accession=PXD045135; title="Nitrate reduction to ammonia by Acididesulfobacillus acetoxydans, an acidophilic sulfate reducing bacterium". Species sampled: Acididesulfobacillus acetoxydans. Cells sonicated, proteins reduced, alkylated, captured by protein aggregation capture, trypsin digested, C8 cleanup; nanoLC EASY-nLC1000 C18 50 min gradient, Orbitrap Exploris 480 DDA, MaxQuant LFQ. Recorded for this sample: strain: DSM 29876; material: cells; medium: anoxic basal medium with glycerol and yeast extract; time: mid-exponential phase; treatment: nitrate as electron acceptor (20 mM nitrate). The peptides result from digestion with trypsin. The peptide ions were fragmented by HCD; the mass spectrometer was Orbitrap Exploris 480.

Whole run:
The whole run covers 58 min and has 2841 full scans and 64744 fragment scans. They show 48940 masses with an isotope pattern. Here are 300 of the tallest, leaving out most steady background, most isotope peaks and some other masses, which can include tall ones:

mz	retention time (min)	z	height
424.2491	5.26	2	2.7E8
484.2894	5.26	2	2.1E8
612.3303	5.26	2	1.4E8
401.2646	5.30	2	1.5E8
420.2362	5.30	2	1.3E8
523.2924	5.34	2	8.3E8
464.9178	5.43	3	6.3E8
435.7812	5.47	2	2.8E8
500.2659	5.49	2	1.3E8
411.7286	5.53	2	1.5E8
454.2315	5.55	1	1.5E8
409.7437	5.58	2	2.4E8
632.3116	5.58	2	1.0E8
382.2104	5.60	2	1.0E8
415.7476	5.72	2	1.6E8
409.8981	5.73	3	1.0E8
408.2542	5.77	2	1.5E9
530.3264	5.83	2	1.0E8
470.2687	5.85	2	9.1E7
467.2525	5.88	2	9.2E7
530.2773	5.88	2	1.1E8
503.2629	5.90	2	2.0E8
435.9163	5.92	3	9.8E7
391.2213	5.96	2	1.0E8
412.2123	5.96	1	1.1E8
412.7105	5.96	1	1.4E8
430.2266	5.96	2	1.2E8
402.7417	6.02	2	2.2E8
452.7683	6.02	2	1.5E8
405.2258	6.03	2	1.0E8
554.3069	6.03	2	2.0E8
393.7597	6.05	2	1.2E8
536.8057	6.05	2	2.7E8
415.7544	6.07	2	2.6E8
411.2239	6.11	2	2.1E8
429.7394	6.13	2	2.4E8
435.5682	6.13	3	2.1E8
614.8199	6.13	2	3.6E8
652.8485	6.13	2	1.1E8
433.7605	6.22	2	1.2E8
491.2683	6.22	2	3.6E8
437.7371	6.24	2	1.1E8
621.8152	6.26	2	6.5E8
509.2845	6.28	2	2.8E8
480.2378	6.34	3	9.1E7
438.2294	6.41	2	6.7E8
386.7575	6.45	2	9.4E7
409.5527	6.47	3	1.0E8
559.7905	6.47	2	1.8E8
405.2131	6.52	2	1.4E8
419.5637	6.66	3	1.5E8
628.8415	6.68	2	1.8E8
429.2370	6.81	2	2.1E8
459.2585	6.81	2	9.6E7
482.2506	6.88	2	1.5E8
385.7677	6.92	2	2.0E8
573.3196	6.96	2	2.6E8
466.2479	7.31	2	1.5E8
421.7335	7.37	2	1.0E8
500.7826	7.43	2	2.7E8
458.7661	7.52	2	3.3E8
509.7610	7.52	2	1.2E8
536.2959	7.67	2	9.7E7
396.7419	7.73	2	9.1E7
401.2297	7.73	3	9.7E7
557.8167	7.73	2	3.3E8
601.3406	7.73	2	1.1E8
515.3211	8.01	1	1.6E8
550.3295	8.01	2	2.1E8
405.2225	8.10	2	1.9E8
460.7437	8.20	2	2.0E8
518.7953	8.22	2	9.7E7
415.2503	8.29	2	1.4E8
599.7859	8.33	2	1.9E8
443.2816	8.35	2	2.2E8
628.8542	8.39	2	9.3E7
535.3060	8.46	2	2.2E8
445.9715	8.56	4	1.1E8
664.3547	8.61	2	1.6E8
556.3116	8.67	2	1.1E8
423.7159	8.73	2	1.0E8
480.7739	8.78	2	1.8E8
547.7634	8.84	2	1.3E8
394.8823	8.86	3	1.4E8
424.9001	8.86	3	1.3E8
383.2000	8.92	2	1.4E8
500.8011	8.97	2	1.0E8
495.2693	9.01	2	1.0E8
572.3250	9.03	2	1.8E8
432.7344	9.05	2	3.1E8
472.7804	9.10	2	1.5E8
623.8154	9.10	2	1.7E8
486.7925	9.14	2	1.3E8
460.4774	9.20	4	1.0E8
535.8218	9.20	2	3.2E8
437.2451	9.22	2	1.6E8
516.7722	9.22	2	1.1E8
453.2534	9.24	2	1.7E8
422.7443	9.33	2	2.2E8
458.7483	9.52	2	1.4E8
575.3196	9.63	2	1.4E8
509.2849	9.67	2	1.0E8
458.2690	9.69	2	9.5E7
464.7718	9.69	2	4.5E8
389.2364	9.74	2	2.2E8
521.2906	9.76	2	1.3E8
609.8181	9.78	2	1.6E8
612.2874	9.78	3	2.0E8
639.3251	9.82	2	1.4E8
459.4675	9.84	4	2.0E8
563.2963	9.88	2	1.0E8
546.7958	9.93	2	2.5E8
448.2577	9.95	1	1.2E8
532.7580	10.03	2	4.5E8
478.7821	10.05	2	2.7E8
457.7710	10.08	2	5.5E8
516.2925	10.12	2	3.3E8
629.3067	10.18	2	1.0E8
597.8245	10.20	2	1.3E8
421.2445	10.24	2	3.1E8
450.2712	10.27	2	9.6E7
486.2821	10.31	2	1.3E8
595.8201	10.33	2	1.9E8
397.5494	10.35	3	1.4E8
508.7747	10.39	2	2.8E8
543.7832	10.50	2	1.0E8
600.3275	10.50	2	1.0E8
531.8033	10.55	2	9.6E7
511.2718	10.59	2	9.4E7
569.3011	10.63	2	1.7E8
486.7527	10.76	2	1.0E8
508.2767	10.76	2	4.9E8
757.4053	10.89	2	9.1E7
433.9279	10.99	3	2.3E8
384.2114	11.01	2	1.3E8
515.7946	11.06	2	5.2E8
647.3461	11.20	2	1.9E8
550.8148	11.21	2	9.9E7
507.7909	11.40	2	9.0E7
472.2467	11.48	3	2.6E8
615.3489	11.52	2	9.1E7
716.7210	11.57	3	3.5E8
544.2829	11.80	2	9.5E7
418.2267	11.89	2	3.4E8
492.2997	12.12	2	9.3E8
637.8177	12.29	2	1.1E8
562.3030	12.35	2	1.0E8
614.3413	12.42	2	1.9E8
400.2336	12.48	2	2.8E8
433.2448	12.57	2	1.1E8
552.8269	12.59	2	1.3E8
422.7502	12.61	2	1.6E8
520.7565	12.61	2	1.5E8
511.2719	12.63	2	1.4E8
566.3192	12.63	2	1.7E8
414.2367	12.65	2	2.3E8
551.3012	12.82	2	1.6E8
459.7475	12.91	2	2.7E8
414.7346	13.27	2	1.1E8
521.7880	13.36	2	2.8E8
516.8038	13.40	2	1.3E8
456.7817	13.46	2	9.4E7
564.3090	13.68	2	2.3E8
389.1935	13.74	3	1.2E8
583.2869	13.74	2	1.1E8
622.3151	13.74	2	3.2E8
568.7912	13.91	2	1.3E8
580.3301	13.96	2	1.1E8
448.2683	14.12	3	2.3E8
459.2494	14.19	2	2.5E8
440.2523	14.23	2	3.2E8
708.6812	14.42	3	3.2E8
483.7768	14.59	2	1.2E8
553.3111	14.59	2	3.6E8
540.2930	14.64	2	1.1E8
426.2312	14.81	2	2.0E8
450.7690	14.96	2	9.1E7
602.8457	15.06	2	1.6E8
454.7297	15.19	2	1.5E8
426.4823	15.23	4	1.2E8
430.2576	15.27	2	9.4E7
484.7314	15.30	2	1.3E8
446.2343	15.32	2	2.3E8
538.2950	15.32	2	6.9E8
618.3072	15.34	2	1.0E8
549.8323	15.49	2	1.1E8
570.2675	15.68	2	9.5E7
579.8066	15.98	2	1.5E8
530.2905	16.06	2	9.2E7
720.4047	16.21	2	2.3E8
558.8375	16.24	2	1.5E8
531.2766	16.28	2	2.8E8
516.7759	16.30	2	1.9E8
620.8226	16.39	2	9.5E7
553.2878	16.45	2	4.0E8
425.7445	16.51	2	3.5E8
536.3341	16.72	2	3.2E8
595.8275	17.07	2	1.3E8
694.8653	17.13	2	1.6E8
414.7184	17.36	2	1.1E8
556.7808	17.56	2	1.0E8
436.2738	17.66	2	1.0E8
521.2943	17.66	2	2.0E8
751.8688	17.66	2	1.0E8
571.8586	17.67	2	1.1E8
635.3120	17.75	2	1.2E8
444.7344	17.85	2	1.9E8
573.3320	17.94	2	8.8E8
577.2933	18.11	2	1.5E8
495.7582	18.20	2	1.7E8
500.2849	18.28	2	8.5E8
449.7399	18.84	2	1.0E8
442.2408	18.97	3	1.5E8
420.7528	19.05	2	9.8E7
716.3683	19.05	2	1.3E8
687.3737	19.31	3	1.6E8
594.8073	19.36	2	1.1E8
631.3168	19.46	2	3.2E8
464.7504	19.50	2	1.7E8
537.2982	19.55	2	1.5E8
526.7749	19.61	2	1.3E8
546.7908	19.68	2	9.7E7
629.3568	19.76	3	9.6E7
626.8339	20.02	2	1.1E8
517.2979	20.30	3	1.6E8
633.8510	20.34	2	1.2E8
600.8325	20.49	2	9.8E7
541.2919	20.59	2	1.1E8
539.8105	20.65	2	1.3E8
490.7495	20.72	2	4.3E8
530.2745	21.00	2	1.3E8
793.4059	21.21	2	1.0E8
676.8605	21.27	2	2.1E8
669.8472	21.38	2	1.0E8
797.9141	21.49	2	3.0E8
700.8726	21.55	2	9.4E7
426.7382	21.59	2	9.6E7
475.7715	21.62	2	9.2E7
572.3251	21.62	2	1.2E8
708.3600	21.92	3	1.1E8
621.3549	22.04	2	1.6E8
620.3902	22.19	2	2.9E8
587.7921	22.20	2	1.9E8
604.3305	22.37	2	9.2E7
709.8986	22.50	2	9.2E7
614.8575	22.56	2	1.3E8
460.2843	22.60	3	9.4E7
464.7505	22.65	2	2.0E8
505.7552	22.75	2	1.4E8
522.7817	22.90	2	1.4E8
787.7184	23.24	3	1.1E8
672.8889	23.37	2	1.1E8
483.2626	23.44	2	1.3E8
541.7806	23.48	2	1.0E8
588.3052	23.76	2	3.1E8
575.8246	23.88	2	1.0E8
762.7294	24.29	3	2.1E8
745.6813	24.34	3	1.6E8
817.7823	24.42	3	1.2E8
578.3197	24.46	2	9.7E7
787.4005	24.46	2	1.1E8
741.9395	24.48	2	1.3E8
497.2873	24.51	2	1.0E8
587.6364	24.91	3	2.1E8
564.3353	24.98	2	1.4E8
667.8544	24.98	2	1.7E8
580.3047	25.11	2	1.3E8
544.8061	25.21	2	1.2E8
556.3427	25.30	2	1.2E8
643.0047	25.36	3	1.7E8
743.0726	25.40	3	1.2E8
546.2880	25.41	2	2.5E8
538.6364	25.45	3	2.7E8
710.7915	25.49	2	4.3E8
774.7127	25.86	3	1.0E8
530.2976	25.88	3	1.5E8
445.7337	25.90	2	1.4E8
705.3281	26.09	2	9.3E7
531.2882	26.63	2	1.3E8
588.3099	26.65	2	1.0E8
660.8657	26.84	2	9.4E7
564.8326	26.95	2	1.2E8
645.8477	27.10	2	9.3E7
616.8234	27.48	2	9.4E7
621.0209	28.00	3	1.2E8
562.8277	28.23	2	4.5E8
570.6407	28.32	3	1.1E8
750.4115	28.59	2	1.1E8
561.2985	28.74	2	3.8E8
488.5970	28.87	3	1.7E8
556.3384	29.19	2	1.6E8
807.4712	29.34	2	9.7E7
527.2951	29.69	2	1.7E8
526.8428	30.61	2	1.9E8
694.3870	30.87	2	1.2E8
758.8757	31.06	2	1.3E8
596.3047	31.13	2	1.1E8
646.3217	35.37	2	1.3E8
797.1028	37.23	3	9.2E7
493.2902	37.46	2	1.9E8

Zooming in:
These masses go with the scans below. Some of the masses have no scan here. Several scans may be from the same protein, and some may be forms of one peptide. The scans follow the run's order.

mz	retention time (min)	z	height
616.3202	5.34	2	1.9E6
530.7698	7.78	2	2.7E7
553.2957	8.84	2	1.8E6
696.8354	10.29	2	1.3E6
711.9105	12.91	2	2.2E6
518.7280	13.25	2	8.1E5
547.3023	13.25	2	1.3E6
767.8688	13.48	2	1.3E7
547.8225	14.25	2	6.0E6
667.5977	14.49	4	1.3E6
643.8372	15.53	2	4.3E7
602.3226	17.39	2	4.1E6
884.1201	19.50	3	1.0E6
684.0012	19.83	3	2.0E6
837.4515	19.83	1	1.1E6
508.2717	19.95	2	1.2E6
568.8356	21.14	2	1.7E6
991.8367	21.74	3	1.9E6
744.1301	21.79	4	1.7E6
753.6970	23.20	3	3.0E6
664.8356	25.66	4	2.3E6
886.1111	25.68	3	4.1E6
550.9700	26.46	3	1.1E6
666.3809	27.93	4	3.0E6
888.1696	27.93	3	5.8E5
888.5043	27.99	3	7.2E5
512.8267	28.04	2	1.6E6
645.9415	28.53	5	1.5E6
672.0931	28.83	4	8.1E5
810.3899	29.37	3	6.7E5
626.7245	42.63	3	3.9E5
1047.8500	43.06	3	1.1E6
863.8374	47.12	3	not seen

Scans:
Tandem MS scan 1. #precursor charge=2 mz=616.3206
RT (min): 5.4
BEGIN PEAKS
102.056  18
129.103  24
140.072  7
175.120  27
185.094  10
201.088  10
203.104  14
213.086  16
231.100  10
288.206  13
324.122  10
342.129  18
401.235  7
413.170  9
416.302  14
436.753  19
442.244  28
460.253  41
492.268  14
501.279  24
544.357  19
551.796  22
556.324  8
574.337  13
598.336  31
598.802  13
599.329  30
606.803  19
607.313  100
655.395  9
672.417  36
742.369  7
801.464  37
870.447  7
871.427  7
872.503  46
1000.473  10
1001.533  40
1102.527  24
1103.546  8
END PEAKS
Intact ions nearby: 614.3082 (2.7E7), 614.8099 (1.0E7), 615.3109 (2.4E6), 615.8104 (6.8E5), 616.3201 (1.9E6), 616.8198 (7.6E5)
Peptide: ETEAEQQKIR (confidence 99%)
Marked peaks:
| m/z | ion |
|---|---|
| 607.313 | p-H2O²⁺ |
| 872.503 | y7 |
| 1001.533 | y8 |
| 801.464 | y6 |
| 672.417 | y5 |
| 175.120 | y1 |
| 501.279 | y8²⁺ |
| 551.796 | y9²⁺ |
| 544.357 | y4 |
| 436.753 | y7²⁺ |
| 102.056 | a1 |
| 342.129 | b3-H2O |
| 213.086 | b2-H2O |
| 492.268 | y8-H2O²⁺ |
| 203.104 | a2 |
| 416.302 | y3 |
| 288.206 | y2 |
| 201.088 | EA internal |
| 231.100 | b2 |
| 655.395 | y5-NH3 |
| 413.170 | b4-H2O |
| 401.235 | y6²⁺ |

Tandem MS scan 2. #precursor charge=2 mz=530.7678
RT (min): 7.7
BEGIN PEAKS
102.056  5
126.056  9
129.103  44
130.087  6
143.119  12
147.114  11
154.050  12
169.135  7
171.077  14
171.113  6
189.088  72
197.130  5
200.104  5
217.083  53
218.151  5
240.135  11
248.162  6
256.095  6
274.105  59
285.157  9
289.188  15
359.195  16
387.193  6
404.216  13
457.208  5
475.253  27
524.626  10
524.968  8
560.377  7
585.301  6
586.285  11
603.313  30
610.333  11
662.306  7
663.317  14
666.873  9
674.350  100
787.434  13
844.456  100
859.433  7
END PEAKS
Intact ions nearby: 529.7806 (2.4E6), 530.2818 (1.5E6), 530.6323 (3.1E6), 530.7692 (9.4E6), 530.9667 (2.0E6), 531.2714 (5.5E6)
Peptide: SEGLAQADAAK (confidence 99%)
Marked peaks:
| m/z | ion |
|---|---|
| 844.456 | y9 |
| 674.350 | y7 |
| 189.088 | a2 |
| 274.105 | b3 |
| 217.083 | b2 |
| 129.103 | y1-H2O |
| 603.313 | y6 |
| 475.253 | y5 |
| 359.195 | a4 |
| 289.188 | y3 |
| 404.216 | y4 |
| 787.434 | y8 |
| 143.119 | GL-CO internal |
| 147.114 | y1 |
| 586.285 | b6 |
| 256.095 | b3-H2O |
| 130.087 | y1-NH3 |
| 171.113 | GL internal |
| 387.193 | b4 |
| 585.301 | y6-H2O |
| 102.056 | imm. E |
| 218.151 | y2 |
| 200.104 | AQ internal |

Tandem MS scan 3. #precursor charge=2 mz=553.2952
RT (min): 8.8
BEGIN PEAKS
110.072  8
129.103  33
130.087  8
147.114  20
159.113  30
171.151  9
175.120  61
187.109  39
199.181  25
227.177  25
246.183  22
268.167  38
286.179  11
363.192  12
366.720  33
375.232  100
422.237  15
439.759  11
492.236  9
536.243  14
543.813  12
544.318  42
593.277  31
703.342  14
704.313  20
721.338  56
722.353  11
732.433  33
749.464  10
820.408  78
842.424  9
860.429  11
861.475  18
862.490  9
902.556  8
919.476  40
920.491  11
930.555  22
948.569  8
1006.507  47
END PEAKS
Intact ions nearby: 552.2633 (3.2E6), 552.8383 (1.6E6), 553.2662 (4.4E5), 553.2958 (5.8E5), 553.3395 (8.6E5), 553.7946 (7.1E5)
Peptide: VSVVQTETDK (confidence 99%)
Marked peaks:
| m/z | ion |
|---|---|
| 820.408 | y7 |
| 721.338 | y6 |
| 1006.507 | y9 |
| 919.476 | y8 |
| 187.109 | b2 |
| 268.167 | b3-H2O |
| 129.103 | y1-H2O |
| 593.277 | y5 |
| 159.113 | a2 |
| 704.313 | y6-NH3 |
| 147.114 | y1 |
| 703.342 | y6-H2O |
| 363.192 | y3 |
| 286.179 | b3 |
| 492.236 | y4 |
| 130.087 | y1-NH3 |

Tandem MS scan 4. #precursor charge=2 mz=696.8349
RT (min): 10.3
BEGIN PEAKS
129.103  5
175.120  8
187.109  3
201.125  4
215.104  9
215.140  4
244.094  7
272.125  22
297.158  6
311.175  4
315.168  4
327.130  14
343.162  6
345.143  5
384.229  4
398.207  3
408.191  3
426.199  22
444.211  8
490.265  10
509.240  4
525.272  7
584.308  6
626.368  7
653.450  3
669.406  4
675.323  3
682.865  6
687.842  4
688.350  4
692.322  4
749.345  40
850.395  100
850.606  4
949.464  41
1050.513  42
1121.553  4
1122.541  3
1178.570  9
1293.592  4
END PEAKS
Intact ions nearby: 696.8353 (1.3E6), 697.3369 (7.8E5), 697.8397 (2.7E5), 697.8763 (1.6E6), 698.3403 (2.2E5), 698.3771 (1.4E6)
Peptide: VDGATVTGSDVSER (confidence 99%)
Marked peaks:
| m/z | ion |
|---|---|
| 850.395 | y8 |
| 1050.513 | y10 |
| 949.464 | y9 |
| 749.345 | y7 |
| 272.125 | b3 |
| 426.199 | b5-H2O |
| 490.265 | y4 |
| 1178.570 | y12 |
| 215.104 | b2 |
| 175.120 | y1 |
| 444.211 | b5 |
| 244.094 | DGA internal |
| 525.272 | b6-H2O |
| 343.162 | b4 |
| 345.143 | DGAT internal |
| 315.168 | a4 |
| 692.322 | y6 |
| 1293.592 | y13 |
| 201.125 | TV internal |
| 1121.553 | y11 |
| 187.109 | a2 |

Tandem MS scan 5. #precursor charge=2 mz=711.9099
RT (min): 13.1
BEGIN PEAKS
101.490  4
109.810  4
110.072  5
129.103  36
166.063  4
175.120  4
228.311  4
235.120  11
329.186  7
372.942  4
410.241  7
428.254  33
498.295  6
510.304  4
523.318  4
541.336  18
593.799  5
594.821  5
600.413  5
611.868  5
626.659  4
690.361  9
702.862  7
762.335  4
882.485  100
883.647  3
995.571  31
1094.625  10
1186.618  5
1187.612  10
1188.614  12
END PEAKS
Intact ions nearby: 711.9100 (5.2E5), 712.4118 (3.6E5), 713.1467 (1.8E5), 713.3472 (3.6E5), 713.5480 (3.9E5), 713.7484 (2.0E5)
Peptide: AEKVIPGGVNSPVR (confidence 90%)
Marked peaks:
| m/z | ion |
|---|---|
| 882.485 | y9 |
| 428.254 | b4 |
| 995.571 | y10 |
| 541.336 | b5 |
| 1094.625 | y11 |
| 410.241 | b4-H2O |
| 329.186 | b3 |
| 498.295 | y10²⁺ |
| 611.868 | y12²⁺ |
| 523.318 | b5-H2O |
| 175.120 | y1 |

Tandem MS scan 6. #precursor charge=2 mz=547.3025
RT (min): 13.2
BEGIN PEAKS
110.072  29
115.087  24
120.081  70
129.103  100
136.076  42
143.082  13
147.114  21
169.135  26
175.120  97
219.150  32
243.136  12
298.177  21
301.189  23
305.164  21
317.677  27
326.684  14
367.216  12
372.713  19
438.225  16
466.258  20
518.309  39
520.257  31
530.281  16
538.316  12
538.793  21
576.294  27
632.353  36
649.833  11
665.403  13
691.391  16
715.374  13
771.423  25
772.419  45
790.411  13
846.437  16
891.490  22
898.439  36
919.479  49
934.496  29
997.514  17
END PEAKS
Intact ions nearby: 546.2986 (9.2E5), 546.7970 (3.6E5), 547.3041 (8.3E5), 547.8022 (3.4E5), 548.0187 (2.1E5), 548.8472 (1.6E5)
Peptide: AAYRNPVFR (confidence 99%)
Marked peaks:
| m/z | ion |
|---|---|
| 175.120 | y1 |
| 120.081 | imm. F |
| 919.479 | b8 |
| 772.419 | b7 |
| 136.076 | imm. Y |
| 518.309 | y4 |
| 632.353 | y5 |
| 934.496 | y7-NH3 |
| 576.294 | b5 |
| 771.423 | y6-NH3 |
| 115.087 | a2 |
| 891.490 | a8 |
| 305.164 | y2-NH3 |
| 538.793 | p-NH3²⁺ |
| 143.082 | b2 |

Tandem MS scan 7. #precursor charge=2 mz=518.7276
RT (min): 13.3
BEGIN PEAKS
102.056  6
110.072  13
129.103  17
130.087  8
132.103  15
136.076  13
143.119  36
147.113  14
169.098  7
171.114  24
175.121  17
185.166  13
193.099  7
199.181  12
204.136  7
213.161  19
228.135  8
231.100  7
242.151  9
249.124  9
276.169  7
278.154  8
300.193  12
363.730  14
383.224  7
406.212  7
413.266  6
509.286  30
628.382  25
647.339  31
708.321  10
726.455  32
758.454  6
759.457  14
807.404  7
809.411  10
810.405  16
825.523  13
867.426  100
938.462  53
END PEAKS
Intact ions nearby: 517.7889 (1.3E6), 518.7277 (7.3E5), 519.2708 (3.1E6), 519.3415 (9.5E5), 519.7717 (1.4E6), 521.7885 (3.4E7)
Peptide: SDSGESSSPAL (confidence 60%)
Marked peaks:
| m/z | ion |
|---|---|
| 132.103 | y1 |
| 300.193 | y3 |
| 102.056 | imm. E |
Probably mixed in: VAGYETIER (2+), giving b2 171.114, y1 175.121, b3 228.135, y5 647.339, y6 810.405, y7 867.426, y8 938.462

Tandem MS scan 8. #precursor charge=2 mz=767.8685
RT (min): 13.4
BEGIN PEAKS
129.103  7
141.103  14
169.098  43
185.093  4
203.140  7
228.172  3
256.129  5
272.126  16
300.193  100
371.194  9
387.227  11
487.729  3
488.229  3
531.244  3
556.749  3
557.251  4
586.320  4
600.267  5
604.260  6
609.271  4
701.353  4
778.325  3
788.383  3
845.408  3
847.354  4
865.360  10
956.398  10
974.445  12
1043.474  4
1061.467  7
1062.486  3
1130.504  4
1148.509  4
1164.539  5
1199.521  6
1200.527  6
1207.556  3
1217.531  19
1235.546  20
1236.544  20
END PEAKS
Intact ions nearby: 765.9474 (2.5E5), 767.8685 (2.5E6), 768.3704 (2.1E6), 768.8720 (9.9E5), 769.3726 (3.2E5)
Peptide: GDVVKSDSGESSSPAL (confidence 99%)
Marked peaks:
| m/z | ion |
|---|---|
| 300.193 | y3 |
| 169.098 | PA internal |
| 1236.544 | b13 isotope |
| 1235.546 | b13 |
| 1217.531 | b13-H2O |
| 272.126 | b3 |
| 141.103 | PA-CO internal |
| 974.445 | b10 |
| 387.227 | y4 |
| 371.194 | b4 |
| 1061.467 | b11 |
| 203.140 | y2 |
| 256.129 | SPA internal |
| 1164.539 | y12 |
| 185.093 | SP internal |
| 609.271 | b13-H2O²⁺ |
| 701.353 | b7 |
| 1148.509 | b12 |
| 1130.504 | b12-H2O |
| 1043.474 | b11-H2O |
| 586.320 | b6 |
| 788.383 | b8 |
| 488.229 | b10²⁺ isotope |
| 531.244 | b11²⁺ |
| 228.172 | VK internal |
| 487.729 | b10²⁺ |
| 1207.556 | a13 |
| 845.408 | b9 |

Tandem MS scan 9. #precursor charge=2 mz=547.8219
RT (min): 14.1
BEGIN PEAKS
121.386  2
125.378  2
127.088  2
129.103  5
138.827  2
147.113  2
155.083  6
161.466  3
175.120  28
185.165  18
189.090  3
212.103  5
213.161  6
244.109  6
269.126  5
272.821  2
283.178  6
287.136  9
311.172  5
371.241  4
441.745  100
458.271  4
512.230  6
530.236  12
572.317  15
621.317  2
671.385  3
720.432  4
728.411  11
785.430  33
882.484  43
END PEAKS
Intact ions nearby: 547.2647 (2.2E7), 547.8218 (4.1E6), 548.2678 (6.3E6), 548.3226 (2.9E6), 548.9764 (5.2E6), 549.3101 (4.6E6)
Compared with scan 5, the neutral mass is about 328.18 Da lighter. Shared peaks include that scan's y1 and y9. Moved by the same mass: that scan's b5 to 213.161 (b2 here).
Peptide: VIPGGVNSPVR (confidence 99%)
Marked peaks:
| m/z | ion |
|---|---|
| 441.745 | y9²⁺ |
| 882.484 | y9 |
| 785.430 | y8 |
| 175.120 | y1 |
| 185.165 | a2 |
| 572.317 | y5 |
| 728.411 | y7 |
| 155.083 | PG internal |
| 213.161 | b2 |
| 311.172 | PGGV internal |
| 212.103 | PGG internal |
| 458.271 | y4 |
| 371.241 | y3 |
| 671.385 | y6 |
| 127.088 | PG-CO internal |

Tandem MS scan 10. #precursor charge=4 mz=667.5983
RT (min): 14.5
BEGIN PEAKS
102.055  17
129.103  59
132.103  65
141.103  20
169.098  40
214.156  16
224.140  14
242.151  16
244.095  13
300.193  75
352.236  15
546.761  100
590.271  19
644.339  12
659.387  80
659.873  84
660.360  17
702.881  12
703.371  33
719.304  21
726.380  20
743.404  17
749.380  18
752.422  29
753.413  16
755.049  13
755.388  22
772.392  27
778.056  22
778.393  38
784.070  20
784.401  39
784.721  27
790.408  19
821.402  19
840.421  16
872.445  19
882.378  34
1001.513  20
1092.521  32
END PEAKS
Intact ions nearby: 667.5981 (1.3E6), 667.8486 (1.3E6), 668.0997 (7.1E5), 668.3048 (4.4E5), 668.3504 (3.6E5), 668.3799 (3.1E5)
Peptide: QLKPVPAENRGDVVKSDSGESSSPAL (confidence 60%)
Marked peaks:
| m/z | ion |
|---|---|
| 300.193 | y3 |
| 132.103 | y1 |
| 1092.521 | y22-NH3²⁺ |
| 752.422 | b14²⁺ |
| 102.055 | imm. E |
| 242.151 | b2 |
| 214.156 | a2 |
| 352.236 | b3-H2O |
| 224.140 | b2-H2O |
| 702.881 | b13²⁺ |

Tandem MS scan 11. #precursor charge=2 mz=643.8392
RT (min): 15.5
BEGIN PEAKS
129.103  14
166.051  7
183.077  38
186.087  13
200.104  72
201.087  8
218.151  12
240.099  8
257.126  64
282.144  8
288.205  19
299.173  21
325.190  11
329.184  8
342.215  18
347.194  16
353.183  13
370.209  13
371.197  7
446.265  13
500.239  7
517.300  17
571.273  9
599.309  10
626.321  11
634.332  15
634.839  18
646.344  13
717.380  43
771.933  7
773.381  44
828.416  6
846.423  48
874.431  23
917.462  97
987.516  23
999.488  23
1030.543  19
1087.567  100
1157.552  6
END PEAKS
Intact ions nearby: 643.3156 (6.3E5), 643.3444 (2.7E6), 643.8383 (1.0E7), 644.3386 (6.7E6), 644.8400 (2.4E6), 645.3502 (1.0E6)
Peptide: AQGLAEAEAVEAK (confidence 99%)
Marked peaks:
| m/z | ion |
|---|---|
| 1087.567 | y11 |
| 917.462 | y9 |
| 200.104 | b2 |
| 257.126 | b3 |
| 846.423 | y8 |
| 717.380 | y7 |
| 183.077 | b2-NH3 |
| 1030.543 | y10 |
| 342.215 | a4 |
| 517.300 | y5 |
| 347.194 | y3 |
| 129.103 | y1-H2O |
| 353.183 | b4-NH3 |
| 646.344 | y6 |
| 446.265 | y4 |
| 370.209 | b4 |
| 218.151 | y2 |
| 599.309 | y12-H2O²⁺ |
| 329.184 | y3-H2O |
| 240.099 | b3-NH3 |
| 201.087 | AE internal |
| 371.197 | GLAE internal |
| 828.416 | y8-H2O |
Probably mixed in: QGIITPETAAER (2+), giving b2 186.087, b3 299.173, y7 773.381, y8 874.431, y9 987.516

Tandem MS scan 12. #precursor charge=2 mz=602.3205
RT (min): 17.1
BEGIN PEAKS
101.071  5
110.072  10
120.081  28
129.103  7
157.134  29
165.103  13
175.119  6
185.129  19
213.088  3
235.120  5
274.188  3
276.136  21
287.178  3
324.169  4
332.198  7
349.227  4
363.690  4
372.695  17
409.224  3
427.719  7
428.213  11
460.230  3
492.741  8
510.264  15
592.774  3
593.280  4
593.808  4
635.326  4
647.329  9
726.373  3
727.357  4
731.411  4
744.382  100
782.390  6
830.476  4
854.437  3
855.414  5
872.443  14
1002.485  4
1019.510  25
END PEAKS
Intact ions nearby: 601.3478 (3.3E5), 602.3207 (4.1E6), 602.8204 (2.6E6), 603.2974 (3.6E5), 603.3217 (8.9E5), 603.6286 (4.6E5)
Peptide: AIFQPHTFSR (confidence 99%)
Marked peaks:
| m/z | ion |
|---|---|
| 744.382 | y6 |
| 157.134 | a2 |
| 120.081 | imm. F |
| 1019.510 | y8 |
| 276.136 | FQ internal |
| 185.129 | b2 |
| 372.695 | y6²⁺ |
| 510.264 | y4 |
| 872.443 | y7 |
| 428.213 | y7-NH3²⁺ |
| 110.072 | imm. H |
| 647.329 | y5 |
| 332.198 | b3 |
| 427.719 | y7-H2O²⁺ |
| 175.119 | y1 |
| 855.414 | y7-NH3 |
| 235.120 | PH internal |
| 101.071 | imm. Q |
| 727.357 | y6-NH3 |
| 1002.485 | y8-NH3 |
| 363.690 | y6-H2O²⁺ |
| 324.169 | y5²⁺ |
| 593.808 | p-NH3²⁺ |
| 726.373 | y6-H2O |
| 409.224 | y3 |
| 854.437 | y7-H2O |

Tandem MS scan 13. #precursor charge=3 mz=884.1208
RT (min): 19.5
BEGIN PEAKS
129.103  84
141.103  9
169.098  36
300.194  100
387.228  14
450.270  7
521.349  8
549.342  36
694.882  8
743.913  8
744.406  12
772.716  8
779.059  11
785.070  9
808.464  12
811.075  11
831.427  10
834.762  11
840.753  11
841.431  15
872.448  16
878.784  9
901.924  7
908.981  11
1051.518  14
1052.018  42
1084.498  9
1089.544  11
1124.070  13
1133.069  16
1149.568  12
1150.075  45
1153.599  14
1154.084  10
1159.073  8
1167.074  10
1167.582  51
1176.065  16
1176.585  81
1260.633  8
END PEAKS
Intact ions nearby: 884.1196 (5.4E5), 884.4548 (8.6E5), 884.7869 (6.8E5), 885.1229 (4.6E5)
Peptide: [Gln->pyro-Glu]-QLKPVPAENRGDVVKSDSGESSSPAL (confidence 90%)
Marked peaks:
| m/z | ion |
|---|---|
| 300.194 | y3 |
| 1167.582 | b23-NH3²⁺ |
| 549.342 | b5 |
| 1176.065 | b23²⁺ |
| 1051.518 | y21²⁺ |
| 387.228 | y4 |
| 1124.070 | b22-NH3²⁺ |
| 1149.568 | y23²⁺ |
| 908.981 | b17²⁺ |
| 1167.074 | b23-H2O²⁺ |
| 521.349 | a5 |
| 743.913 | b14²⁺ |
| 450.270 | b4 |

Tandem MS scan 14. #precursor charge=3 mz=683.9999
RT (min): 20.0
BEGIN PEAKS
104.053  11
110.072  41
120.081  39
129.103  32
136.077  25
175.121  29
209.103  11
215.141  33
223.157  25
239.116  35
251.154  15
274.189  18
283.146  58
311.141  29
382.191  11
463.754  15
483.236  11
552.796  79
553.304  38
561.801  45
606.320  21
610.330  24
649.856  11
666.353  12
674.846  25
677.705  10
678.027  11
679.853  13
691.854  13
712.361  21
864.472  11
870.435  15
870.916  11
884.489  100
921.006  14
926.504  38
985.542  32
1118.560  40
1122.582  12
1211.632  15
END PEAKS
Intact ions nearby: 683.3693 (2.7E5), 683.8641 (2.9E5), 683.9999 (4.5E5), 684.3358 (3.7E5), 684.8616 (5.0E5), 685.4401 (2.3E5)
Peptide: FYLEDGNPSTPGADKDKPV (confidence 90%)
Marked peaks:
| m/z | ion |
|---|---|
| 283.146 | a2 |
| 120.081 | imm. F |
| 926.504 | y9 |
| 215.141 | y2 |
| 311.141 | b2 |
| 136.077 | imm. Y |
| 606.320 | y12²⁺ |
| 463.754 | y9²⁺ |
| 870.435 | y17²⁺ |
| 1211.632 | y12 |
| 691.854 | y14²⁺ |

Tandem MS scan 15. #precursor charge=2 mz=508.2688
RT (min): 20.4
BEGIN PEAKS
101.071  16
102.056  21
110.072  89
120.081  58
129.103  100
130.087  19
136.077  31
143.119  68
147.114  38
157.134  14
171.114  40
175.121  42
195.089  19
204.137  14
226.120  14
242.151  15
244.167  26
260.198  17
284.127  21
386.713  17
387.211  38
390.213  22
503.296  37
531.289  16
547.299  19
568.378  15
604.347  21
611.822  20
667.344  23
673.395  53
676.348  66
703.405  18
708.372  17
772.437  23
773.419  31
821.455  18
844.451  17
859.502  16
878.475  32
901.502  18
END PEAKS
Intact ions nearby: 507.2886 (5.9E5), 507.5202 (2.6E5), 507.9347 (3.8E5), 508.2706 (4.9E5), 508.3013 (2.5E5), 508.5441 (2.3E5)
Peptide: unassigned

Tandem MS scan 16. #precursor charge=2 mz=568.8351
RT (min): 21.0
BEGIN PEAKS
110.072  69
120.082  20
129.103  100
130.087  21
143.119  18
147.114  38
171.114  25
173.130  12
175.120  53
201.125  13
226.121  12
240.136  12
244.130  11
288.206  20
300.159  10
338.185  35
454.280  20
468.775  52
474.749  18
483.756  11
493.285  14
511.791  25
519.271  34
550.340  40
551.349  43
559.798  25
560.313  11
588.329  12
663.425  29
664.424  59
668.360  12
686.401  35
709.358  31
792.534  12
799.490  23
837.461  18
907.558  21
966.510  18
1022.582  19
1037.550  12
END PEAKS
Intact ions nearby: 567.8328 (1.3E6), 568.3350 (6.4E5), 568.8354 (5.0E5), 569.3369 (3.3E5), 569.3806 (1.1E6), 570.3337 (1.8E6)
Peptide: SLHIHFVGVK (confidence 99%)
Marked peaks:
| m/z | ion |
|---|---|
| 129.103 | y1-H2O |
| 110.072 | imm. H |
| 468.775 | y8²⁺ |
| 147.114 | y1 |
| 686.401 | y6 |
| 338.185 | b3 |
| 799.490 | y7 |
| 130.087 | y1-NH3 |
| 120.082 | imm. F |
| 201.125 | b2 |
| 173.130 | a2 |
| 588.329 | b5 |

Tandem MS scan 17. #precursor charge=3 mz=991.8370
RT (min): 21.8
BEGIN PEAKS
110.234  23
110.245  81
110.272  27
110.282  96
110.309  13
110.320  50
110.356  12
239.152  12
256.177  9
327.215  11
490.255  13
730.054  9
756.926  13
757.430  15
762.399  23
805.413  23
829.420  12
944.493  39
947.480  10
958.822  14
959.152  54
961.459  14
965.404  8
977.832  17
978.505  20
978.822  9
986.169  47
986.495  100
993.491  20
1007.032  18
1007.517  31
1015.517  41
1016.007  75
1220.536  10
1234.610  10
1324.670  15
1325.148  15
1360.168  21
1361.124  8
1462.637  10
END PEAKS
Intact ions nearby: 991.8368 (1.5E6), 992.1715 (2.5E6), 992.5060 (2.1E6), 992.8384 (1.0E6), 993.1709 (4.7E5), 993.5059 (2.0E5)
Peptide: VRAPYKGGDLWLRPGSGSDRDEAPSTSV (confidence 90%)
Marked peaks:
| m/z | ion |
|---|---|
| 986.495 | p-NH3³⁺ isotope |
| 986.169 | p-NH3³⁺ |
| 1015.517 | y19²⁺ |
| 944.493 | b9 |
| 1007.032 | b19²⁺ |
| 757.430 | b13²⁺ isotope |
| 961.459 | y9 |
| 756.926 | b13²⁺ |
| 490.255 | y5 |
| 239.152 | b2-NH3 |
| 327.215 | b3 |
| 1220.536 | y12 |
| 256.177 | b2 |

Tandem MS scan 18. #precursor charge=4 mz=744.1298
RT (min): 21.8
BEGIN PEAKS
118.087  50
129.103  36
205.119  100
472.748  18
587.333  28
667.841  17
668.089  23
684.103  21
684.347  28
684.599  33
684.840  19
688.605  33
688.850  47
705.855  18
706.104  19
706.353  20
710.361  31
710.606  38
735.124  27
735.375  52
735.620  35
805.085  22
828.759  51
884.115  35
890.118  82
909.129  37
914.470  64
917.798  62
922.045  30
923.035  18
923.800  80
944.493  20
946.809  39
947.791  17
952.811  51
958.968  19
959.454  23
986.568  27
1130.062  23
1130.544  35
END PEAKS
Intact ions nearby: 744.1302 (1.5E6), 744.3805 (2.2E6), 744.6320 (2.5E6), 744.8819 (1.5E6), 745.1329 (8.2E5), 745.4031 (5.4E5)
Peptide: VRAPYKGGDLWLRPGSGSDRDEAPSTSV (confidence 90%)
Marked peaks:
| m/z | ion |
|---|---|
| 205.119 | y2 |
| 890.118 | b25³⁺ |
| 923.800 | b26³⁺ |
| 952.811 | b27³⁺ |
| 828.759 | b23³⁺ |
| 118.087 | y1 |
| 587.333 | b5 |
| 805.085 | b22³⁺ |
| 944.493 | b9 |
| 958.968 | y18²⁺ |
| 472.748 | b9²⁺ |

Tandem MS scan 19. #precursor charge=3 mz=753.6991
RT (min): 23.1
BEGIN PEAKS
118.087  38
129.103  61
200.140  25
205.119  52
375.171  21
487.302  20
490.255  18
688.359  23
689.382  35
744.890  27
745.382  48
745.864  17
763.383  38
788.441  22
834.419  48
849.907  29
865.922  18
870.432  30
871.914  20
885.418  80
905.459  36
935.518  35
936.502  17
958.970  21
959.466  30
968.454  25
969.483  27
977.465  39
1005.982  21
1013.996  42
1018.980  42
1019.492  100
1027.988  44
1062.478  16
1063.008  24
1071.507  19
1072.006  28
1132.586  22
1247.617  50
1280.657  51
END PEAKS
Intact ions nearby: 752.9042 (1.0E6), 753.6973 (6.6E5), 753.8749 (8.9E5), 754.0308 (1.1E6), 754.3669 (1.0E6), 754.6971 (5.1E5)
Compared with scan 18, this peptide measures about 714.41 Da lighter. The peaks in common include that scan's y1, y2 and y18²⁺.
Peptide: GGDLWLRPGSGSDRDEAPSTSV (confidence 90%)
Marked peaks:
| m/z | ion |
|---|---|
| 1019.492 | b20-NH3²⁺ |
| 885.418 | b17²⁺ |
| 205.119 | y2 |
| 1027.988 | b20²⁺ |
| 1018.980 | b20-H2O²⁺ |
| 977.465 | b19²⁺ |
| 118.087 | y1 |
| 959.466 | y18²⁺ isotope |
| 849.907 | b16²⁺ |
| 1072.006 | b21²⁺ isotope |
| 968.454 | b19-H2O²⁺ |
| 1063.008 | b21-NH3²⁺ |
| 958.970 | y18²⁺ |
| 1071.507 | b21²⁺ |
| 490.255 | y5 |
| 865.922 | y17²⁺ |
Probably mixed in: MKDLNAASVEAAMR (2+), giving b3 375.171, y7 763.383, y8 834.419, y9 905.459, y11 1132.586, y12 1247.617

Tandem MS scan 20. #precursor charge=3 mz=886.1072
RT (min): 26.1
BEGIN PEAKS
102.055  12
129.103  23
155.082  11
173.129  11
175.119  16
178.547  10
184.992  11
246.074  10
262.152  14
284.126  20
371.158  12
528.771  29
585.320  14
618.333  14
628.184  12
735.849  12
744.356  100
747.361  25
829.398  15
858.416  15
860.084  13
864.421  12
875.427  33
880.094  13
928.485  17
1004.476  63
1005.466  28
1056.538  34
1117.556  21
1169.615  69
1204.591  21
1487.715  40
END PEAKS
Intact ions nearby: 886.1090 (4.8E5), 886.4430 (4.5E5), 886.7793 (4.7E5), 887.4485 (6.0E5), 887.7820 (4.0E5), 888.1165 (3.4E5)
Peptide: VKDAHMFVGALPGESIEQEENISR (confidence 90%)
Marked peaks:
| m/z | ion |
|---|---|
| 744.356 | y13²⁺ |
| 1169.615 | b11 |
| 1004.476 | y8 |
| 1487.715 | y13 |
| 1056.538 | b10 |
| 875.427 | y7 |
| 528.771 | b10²⁺ |
| 747.361 | y6 |
| 1117.556 | y9 |
| 1204.591 | y10 |
| 284.126 | PGE internal |
| 928.485 | b8 |
| 175.119 | y1 |
| 829.398 | b7 |
| 858.416 | y7-NH3 |
| 618.333 | y5 |
| 585.320 | b11²⁺ |
| 262.152 | y2 |
| 880.094 | p-H2O³⁺ |
| 102.055 | imm. E |
| 371.158 | PGES internal |
| 735.849 | y13-NH3²⁺ |
| 155.082 | PG internal |

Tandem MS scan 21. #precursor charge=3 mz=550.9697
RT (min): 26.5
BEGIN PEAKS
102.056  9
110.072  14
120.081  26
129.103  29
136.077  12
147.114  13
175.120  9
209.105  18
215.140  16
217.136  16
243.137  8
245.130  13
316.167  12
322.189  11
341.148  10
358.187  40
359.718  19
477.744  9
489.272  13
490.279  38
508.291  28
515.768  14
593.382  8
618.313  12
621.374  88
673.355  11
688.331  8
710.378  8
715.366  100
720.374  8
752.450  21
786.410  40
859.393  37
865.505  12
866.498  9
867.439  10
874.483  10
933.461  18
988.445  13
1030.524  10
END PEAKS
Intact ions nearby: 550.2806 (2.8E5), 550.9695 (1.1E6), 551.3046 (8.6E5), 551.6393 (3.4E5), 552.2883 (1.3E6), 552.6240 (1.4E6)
Peptide: AHISVLPFAPENVEK (confidence 99%)
Marked peaks:
| m/z | ion |
|---|---|
| 715.366 | y6 |
| 621.374 | b6 |
| 786.410 | y7 |
| 358.187 | y6²⁺ |
| 490.279 | b5-H2O |
| 129.103 | y1-H2O |
| 508.291 | b5 |
| 120.081 | imm. F |
| 359.718 | b7²⁺ |
| 209.105 | b2 |
| 217.136 | PF-CO internal |
| 110.072 | imm. H |
| 515.768 | y9²⁺ |
| 245.130 | PF internal |
| 147.114 | y1 |
| 489.272 | y4 |
| 618.313 | y5 |
| 865.505 | b8 |
| 316.167 | PFA internal |
| 322.189 | b3 |
| 341.148 | PEN internal |
| 1030.524 | y9 |
| 102.056 | imm. E |
| 593.382 | a6 |

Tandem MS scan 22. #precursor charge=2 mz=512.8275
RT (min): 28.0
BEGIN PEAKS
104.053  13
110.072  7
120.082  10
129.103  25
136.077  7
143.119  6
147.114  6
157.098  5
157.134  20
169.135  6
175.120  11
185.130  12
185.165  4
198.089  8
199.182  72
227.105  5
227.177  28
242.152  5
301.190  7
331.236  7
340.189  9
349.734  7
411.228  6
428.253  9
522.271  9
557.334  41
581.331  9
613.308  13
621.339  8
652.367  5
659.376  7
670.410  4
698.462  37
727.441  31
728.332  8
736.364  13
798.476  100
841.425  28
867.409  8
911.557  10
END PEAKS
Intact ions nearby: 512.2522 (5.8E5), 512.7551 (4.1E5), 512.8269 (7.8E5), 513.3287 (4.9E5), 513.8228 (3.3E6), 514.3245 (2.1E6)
Peptide: LLAGLPELAK (confidence 99%)
Marked peaks:
| m/z | ion |
|---|---|
| 798.476 | y8 |
| 199.182 | a2 |
| 557.334 | y5 |
| 727.441 | y7 |
| 227.177 | b2 |
| 129.103 | y1-H2O |
| 157.134 | LA-CO internal |
| 185.130 | LA internal |
| 911.557 | y9 |
| 340.189 | LPE internal |
| 331.236 | y3 |
| 147.114 | y1 |
| 411.228 | PELA internal |
| 227.105 | PE internal |
| 242.152 | LAG internal |
Probably mixed in: GVMDVFAER (2+), giving b2 157.098, y1 175.120, y4 522.271, y5 621.339, y6 736.364, y7 867.409

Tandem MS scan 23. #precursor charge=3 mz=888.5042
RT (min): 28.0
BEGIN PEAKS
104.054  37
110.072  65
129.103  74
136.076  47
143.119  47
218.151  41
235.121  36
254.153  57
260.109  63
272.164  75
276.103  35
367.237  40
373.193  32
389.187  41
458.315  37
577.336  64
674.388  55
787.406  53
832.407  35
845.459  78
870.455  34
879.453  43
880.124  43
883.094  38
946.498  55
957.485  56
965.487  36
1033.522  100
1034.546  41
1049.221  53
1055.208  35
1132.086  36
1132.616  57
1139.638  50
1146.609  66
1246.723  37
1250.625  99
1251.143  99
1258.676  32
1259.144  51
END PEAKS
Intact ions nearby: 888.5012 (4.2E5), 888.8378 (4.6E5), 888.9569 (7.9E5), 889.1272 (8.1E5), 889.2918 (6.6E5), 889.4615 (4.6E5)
Peptide: AVTLPLEHVDKITVLSTGGANTGLQK via the M+1 peak (confidence 90%)
Marked peaks:
| m/z | ion |
|---|---|
| 1033.522 | y11 |
| 845.459 | y9 |
| 272.164 | b3 |
| 129.103 | y1-H2O |
| 1146.609 | y12 |
| 110.072 | imm. H |
| 254.153 | b3-H2O |
| 946.498 | y10 |
| 1139.638 | y22²⁺ |
| 143.119 | a2 |
| 1034.546 | y20²⁺ |
| 367.237 | b4-H2O |
| 1258.676 | b25²⁺ |

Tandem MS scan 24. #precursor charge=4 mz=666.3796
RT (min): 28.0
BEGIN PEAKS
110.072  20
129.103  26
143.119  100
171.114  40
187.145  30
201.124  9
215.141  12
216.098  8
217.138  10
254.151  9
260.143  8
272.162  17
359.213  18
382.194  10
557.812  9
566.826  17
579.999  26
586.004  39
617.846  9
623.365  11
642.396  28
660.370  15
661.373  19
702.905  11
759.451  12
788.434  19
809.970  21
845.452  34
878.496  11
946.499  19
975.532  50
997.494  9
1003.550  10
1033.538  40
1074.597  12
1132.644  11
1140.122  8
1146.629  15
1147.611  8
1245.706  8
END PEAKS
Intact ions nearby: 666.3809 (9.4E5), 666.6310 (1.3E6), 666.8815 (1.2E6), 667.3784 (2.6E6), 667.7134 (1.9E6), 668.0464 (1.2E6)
Peptide: AVTLPLEHVDKITVLSTGGANTGLQK (confidence 90%)
Marked peaks:
| m/z | ion |
|---|---|
| 143.119 | a2 |
| 171.114 | b2 |
| 1033.538 | y11 |
| 845.452 | y9 |
| 187.145 | TL-CO internal |
| 129.103 | y1-H2O |
| 110.072 | imm. H |
| 788.434 | y8 |
| 946.499 | y10 |
| 272.162 | b3 |
| 660.370 | y6 |
| 1146.629 | y12 |
| 215.141 | TL internal |
| 201.124 | VT internal |
| 254.151 | b3-H2O |
| 216.098 | NT internal |

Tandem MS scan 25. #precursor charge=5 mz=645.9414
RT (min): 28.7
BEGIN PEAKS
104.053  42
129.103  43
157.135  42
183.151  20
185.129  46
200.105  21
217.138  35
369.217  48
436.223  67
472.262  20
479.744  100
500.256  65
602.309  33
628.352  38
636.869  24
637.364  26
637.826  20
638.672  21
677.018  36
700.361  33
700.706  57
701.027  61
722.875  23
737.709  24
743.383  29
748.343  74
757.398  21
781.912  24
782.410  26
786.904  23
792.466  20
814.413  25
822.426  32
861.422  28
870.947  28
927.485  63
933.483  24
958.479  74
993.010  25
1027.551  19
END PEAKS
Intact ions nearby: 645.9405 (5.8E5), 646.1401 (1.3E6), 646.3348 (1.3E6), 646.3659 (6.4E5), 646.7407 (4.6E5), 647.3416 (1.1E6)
Peptide: AEALRSEGLAQADAAKAQGLAAAEAERAAGMAR (confidence 90%)
Marked peaks:
| m/z | ion |
|---|---|
| 927.485 | b9 |
| 700.706 | y22³⁺ |
| 104.053 | imm. M |
| 628.352 | b6 |
| 677.018 | y21³⁺ |
| 602.309 | y12²⁺ |
| 822.426 | y17²⁺ |
| 743.383 | y23³⁺ |
| 861.422 | y8 |
| 814.413 | b8 |
| 786.904 | y16²⁺ |
| 722.875 | y15²⁺ |
| 757.398 | b7 |
| 638.672 | y20³⁺ |
| 200.105 | AAG internal |
| 637.826 | y13²⁺ |

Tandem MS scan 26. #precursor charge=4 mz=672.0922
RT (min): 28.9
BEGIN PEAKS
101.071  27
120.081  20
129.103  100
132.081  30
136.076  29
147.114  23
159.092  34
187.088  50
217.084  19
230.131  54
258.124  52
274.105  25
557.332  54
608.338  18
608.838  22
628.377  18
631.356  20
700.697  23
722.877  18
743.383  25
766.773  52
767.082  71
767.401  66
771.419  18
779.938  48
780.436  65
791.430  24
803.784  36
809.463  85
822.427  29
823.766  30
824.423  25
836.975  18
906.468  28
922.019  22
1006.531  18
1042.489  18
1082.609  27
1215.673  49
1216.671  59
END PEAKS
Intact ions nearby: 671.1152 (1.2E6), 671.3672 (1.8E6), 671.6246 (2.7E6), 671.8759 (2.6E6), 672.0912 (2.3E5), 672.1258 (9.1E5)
Against scan 25, this peptide measures about 540.33 Da lighter. Recurring here: that scan's y15²⁺, y17²⁺, y22³⁺ and y23³⁺.
Peptide: SEGLAQADAAKAQGLAAAEAERAAGMAR (confidence 60%)
Marked peaks:
| m/z | ion |
|---|---|
| 823.766 | y26³⁺ |
| 822.427 | y17²⁺ |
| 101.071 | imm. Q |
| 743.383 | y23³⁺ |
| 274.105 | b3 |
| 700.697 | y22³⁺ |
| 217.084 | b2 |
| 722.877 | y15²⁺ |

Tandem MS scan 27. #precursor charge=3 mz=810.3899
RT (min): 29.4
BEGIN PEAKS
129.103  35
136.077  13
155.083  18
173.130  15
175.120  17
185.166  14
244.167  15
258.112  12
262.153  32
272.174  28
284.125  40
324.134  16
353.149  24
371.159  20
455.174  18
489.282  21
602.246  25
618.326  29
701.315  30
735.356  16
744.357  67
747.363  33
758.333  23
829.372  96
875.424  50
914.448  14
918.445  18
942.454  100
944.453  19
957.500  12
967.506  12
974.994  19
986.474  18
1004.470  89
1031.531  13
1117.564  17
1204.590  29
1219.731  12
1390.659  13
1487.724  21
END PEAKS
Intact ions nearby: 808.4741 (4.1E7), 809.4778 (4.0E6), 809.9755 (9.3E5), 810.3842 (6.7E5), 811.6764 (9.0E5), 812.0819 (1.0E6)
Against scan 20, this peptide measures about 227.15 Da lighter. Shared peaks include scan 20's y5, y6, y7, y8, y9, y10, y13 and y13²⁺. Moved by the same mass: scan 20's b7 to 602.246 (b5 here), b10 to 829.372 (b8 here), b11 to 942.454 (b9 here).
Peptide: DAHMFVGALPGESIEQEENISR (confidence 99%)
Marked peaks:
| m/z | ion |
|---|---|
| 942.454 | b9 |
| 829.372 | b8 |
| 1004.470 | y8 |
| 744.357 | y13²⁺ |
| 875.424 | y7 |
| 284.125 | PGE internal |
| 747.363 | y6 |
| 262.153 | y2 |
| 701.315 | b6 |
| 618.326 | y5 |
| 1204.590 | y10 |
| 602.246 | b5 |
| 758.333 | b7 |
| 1487.724 | y13 |
| 489.282 | y4 |
| 371.159 | PGES internal |
| 986.474 | y8-H2O |
| 455.174 | b4 |
| 155.083 | PG internal |
| 1117.564 | y9 |
| 175.120 | y1 |
| 735.356 | y13-H2O²⁺ |
| 324.134 | b3 |
| 1390.659 | y12 |
| 258.112 | EQ internal |

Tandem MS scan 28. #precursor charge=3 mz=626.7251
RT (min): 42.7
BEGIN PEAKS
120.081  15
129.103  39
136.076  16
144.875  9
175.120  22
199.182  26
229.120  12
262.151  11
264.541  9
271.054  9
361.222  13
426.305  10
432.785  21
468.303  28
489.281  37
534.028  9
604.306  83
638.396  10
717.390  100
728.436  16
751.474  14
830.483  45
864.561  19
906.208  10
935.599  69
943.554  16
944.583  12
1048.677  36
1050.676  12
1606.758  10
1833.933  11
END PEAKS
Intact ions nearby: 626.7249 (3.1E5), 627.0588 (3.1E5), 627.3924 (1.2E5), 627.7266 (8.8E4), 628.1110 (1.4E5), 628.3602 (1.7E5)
Peptide: ILAKPIDLALLLDQVSR (confidence 99%)
Marked peaks:
| m/z | ion |
|---|---|
| 717.390 | y6 |
| 604.306 | y5 |
| 935.599 | b9 |
| 830.483 | y7 |
| 489.281 | y4 |
| 1048.677 | b10 |
| 468.303 | b9²⁺ |
| 199.182 | a2 |
| 175.120 | y1 |
| 432.785 | b8²⁺ |
| 864.561 | b8 |
| 943.554 | y8 |
| 751.474 | b7 |
| 361.222 | y3 |
| 229.120 | ID internal |
| 262.151 | y2 |
| 426.305 | b4 |

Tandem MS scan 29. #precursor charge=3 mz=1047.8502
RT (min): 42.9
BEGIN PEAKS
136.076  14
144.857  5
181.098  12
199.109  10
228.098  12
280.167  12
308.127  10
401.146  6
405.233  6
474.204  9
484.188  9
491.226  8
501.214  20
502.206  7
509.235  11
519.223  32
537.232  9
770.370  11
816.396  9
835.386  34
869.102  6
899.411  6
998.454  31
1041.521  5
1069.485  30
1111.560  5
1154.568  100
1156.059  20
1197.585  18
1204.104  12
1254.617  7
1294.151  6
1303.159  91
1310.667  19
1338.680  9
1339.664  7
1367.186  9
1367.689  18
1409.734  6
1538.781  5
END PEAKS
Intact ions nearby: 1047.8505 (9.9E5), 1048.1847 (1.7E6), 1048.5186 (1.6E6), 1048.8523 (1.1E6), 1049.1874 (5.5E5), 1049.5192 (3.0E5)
Peptide: GTSYGAPTVPETELAEEVLKAYPSMDMVR (confidence 99%)
Marked peaks:
| m/z | ion |
|---|---|
| 1154.568 | y20²⁺ |
| 1303.159 | y23²⁺ |
| 835.386 | y7 |
| 519.223 | b6-H2O |
| 998.454 | y8 |
| 1069.485 | y9 |
| 1310.667 | y11 |
| 1197.585 | y10 |
| 1367.689 | y25²⁺ isotope |
| 136.076 | imm. Y |
| 181.098 | PT-H2O internal |
| 228.098 | b3-H2O |
| 1204.104 | y21²⁺ |
| 509.235 | a6 |
| 308.127 | SYG internal |
| 199.109 | PT internal |
| 816.396 | b9-H2O |
| 1367.186 | y25²⁺ |
| 1338.680 | y24²⁺ |
| 537.232 | b6 |
| 1254.617 | y22²⁺ |
| 1294.151 | y23-H2O²⁺ |
| 1409.734 | y12 |
| 405.233 | y3 |
| 1041.521 | y18²⁺ |
| 1538.781 | y13 |

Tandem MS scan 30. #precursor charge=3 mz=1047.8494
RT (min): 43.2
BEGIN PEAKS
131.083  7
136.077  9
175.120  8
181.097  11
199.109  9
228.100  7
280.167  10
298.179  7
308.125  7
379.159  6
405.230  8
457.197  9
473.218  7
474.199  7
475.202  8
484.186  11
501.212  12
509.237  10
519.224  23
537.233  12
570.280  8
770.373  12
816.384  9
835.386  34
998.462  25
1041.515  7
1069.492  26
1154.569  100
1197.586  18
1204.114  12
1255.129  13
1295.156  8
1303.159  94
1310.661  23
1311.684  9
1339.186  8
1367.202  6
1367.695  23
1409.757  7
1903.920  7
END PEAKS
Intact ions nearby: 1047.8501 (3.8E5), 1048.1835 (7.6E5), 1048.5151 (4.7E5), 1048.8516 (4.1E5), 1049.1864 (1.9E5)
Same precursor as scan 29 and at about the same time. Recurring here: that scan's y9, y10, y11, y18²⁺, y20²⁺, y21²⁺, y23²⁺ and y25²⁺.
Peptide: GTSYGAPTVPETELAEEVLKAYPSMDMVR (confidence 90%)
Marked peaks:
| m/z | ion |
|---|---|
| 1154.569 | y20²⁺ |
| 1303.159 | y23²⁺ |
| 835.386 | y7 |
| 1069.492 | y9 |
| 998.462 | y8 |
| 1310.661 | y11 |
| 519.224 | b6-H2O |
| 1197.586 | y10 |
| 1204.114 | y21²⁺ |
| 537.233 | b6 |
| 181.097 | PT-H2O internal |
| 280.167 | PTV-H2O internal |
| 509.237 | a6 |
| 816.384 | b9-H2O |
| 199.109 | PT internal |
| 136.077 | imm. Y |
| 457.197 | PETE internal |
| 175.120 | y1 |
| 405.230 | y3 |
| 570.280 | PETEL internal |
| 228.100 | b3-H2O |
| 131.083 | a2 |
| 298.179 | PTV internal |
| 1041.515 | y18²⁺ |
| 308.125 | SYG internal |
| 1367.202 | y25²⁺ |

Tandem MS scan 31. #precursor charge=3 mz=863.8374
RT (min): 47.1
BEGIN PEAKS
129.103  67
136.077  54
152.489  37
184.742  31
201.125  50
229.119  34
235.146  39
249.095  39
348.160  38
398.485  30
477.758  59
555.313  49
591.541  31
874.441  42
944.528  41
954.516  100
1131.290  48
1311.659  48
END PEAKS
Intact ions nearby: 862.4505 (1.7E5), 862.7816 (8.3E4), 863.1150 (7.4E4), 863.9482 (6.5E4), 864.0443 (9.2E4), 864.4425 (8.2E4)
Peptide: unknown

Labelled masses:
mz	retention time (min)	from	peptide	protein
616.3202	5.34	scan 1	ETEAEQQKIR	Flotillin, C-terminal domain protein (A0A8S0WWC2)
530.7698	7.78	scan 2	SEGLAQADAAK	Flotillin, C-terminal domain protein (A0A8S0WWC2)
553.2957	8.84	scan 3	VSVVQTETDK	khpA
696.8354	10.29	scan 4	VDGATVTGSDVSER	murC
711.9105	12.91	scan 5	AEKVIPGGVNSPVR	hemL
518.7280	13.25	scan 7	SDSGESSSPAL (uncertain)	Flotillin, C-terminal domain protein (A0A8S0WWC2), if the peptide is right
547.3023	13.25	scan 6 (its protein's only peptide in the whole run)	AAYRNPVFR	serine-type D-Ala-D-Ala carboxypeptidase (A0A8S0XXT2) (rests on one peptide)
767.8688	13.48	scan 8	GDVVKSDSGESSSPAL	Flotillin, C-terminal domain protein (A0A8S0WWC2)
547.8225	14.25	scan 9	VIPGGVNSPVR	hemL
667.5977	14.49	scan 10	QLKPVPAENRGDVVKSDSGESSSPAL (uncertain)	Flotillin, C-terminal domain protein (A0A8S0WWC2), if the peptide is right
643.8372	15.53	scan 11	AQGLAEAEAVEAK	Flotillin, C-terminal domain protein (A0A8S0WWC2)
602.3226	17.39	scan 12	AIFQPHTFSR	murC
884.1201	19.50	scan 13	[Gln->pyro-Glu]-QLKPVPAENRGDVVKSDSGESSSPAL	Flotillin, C-terminal domain protein (A0A8S0WWC2)
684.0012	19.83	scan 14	FYLEDGNPSTPGADKDKPV	UPF0297 protein DEACI_1494 (A0A8S0WG36)
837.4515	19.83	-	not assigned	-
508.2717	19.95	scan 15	not assigned	-
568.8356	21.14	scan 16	SLHIHFVGVK	murC
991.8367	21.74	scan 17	VRAPYKGGDLWLRPGSGSDRDEAPSTSV	Multimeric flavodoxin WrbA (A0A8S0W8M1)
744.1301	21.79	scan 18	VRAPYKGGDLWLRPGSGSDRDEAPSTSV	Multimeric flavodoxin WrbA (A0A8S0W8M1)
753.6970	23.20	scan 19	GGDLWLRPGSGSDRDEAPSTSV	Multimeric flavodoxin WrbA (A0A8S0W8M1)
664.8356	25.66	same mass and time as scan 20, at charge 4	VKDAHMFVGALPGESIEQEENISR	Multimeric flavodoxin WrbA (A0A8S0W8M1)
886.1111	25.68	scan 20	VKDAHMFVGALPGESIEQEENISR	Multimeric flavodoxin WrbA (A0A8S0W8M1)
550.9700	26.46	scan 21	AHISVLPFAPENVEK	murC
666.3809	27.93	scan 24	AVTLPLEHVDKITVLSTGGANTGLQK	Flotillin, C-terminal domain protein (A0A8S0WWC2)
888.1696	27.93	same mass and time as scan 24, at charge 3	AVTLPLEHVDKITVLSTGGANTGLQK	Flotillin, C-terminal domain protein (A0A8S0WWC2)
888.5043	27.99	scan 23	AVTLPLEHVDKITVLSTGGANTGLQK via the M+1 peak	Flotillin, C-terminal domain protein (A0A8S0WWC2)
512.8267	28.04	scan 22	LLAGLPELAK	Flotillin, C-terminal domain protein (A0A8S0WWC2)
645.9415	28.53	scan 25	AEALRSEGLAQADAAKAQGLAAAEAERAAGMAR	Flotillin, C-terminal domain protein (A0A8S0WWC2)
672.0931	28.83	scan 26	SEGLAQADAAKAQGLAAAEAERAAGMAR (uncertain)	Flotillin, C-terminal domain protein (A0A8S0WWC2), if the peptide is right
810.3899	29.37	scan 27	DAHMFVGALPGESIEQEENISR	Multimeric flavodoxin WrbA (A0A8S0W8M1)
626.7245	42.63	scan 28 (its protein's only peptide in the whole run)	ILAKPIDLALLLDQVSR	Stage 0 sporulation protein A homolog (A0A8S0W511) (rests on one peptide)
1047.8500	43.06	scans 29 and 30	GTSYGAPTVPETELAEEVLKAYPSMDMVR	hemL
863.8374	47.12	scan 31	not assigned	-

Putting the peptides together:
- Scans 1, 2, 8, 11, 13, 22, 23, 24 and 25: 8 peptides of Flotillin, C-terminal domain protein (DEACI_0823, A0A8S0WWC2). These scans cover residues 321-330, 348-380, 386-398, 414-449 and 479-504 of its 504 residues. Scans 7, 10 and 26 may belong here too.
- Scans 4, 12, 16 and 21: 4 peptides of UDP-N-acetylmuramate--L-alanine ligase (murC, A0A8S0W226). These scans cover residues 14-23, 37-50, 60-74 and 361-370 of its 461 residues.
- Scans 5, 9, 29 and 30: 3 peptides of Glutamate-1-semialdehyde 2,1-aminomutase (hemL, A0A8S0Y379). These scans cover residues 15-28 and 86-114 of its 430 residues.
- Scans 17, 18, 19, 20 and 27: 4 peptides of Multimeric flavodoxin WrbA (DEACI_2590, A0A8S0W8M1). These scans cover residues 146-169 and 264-291 of its 291 residues.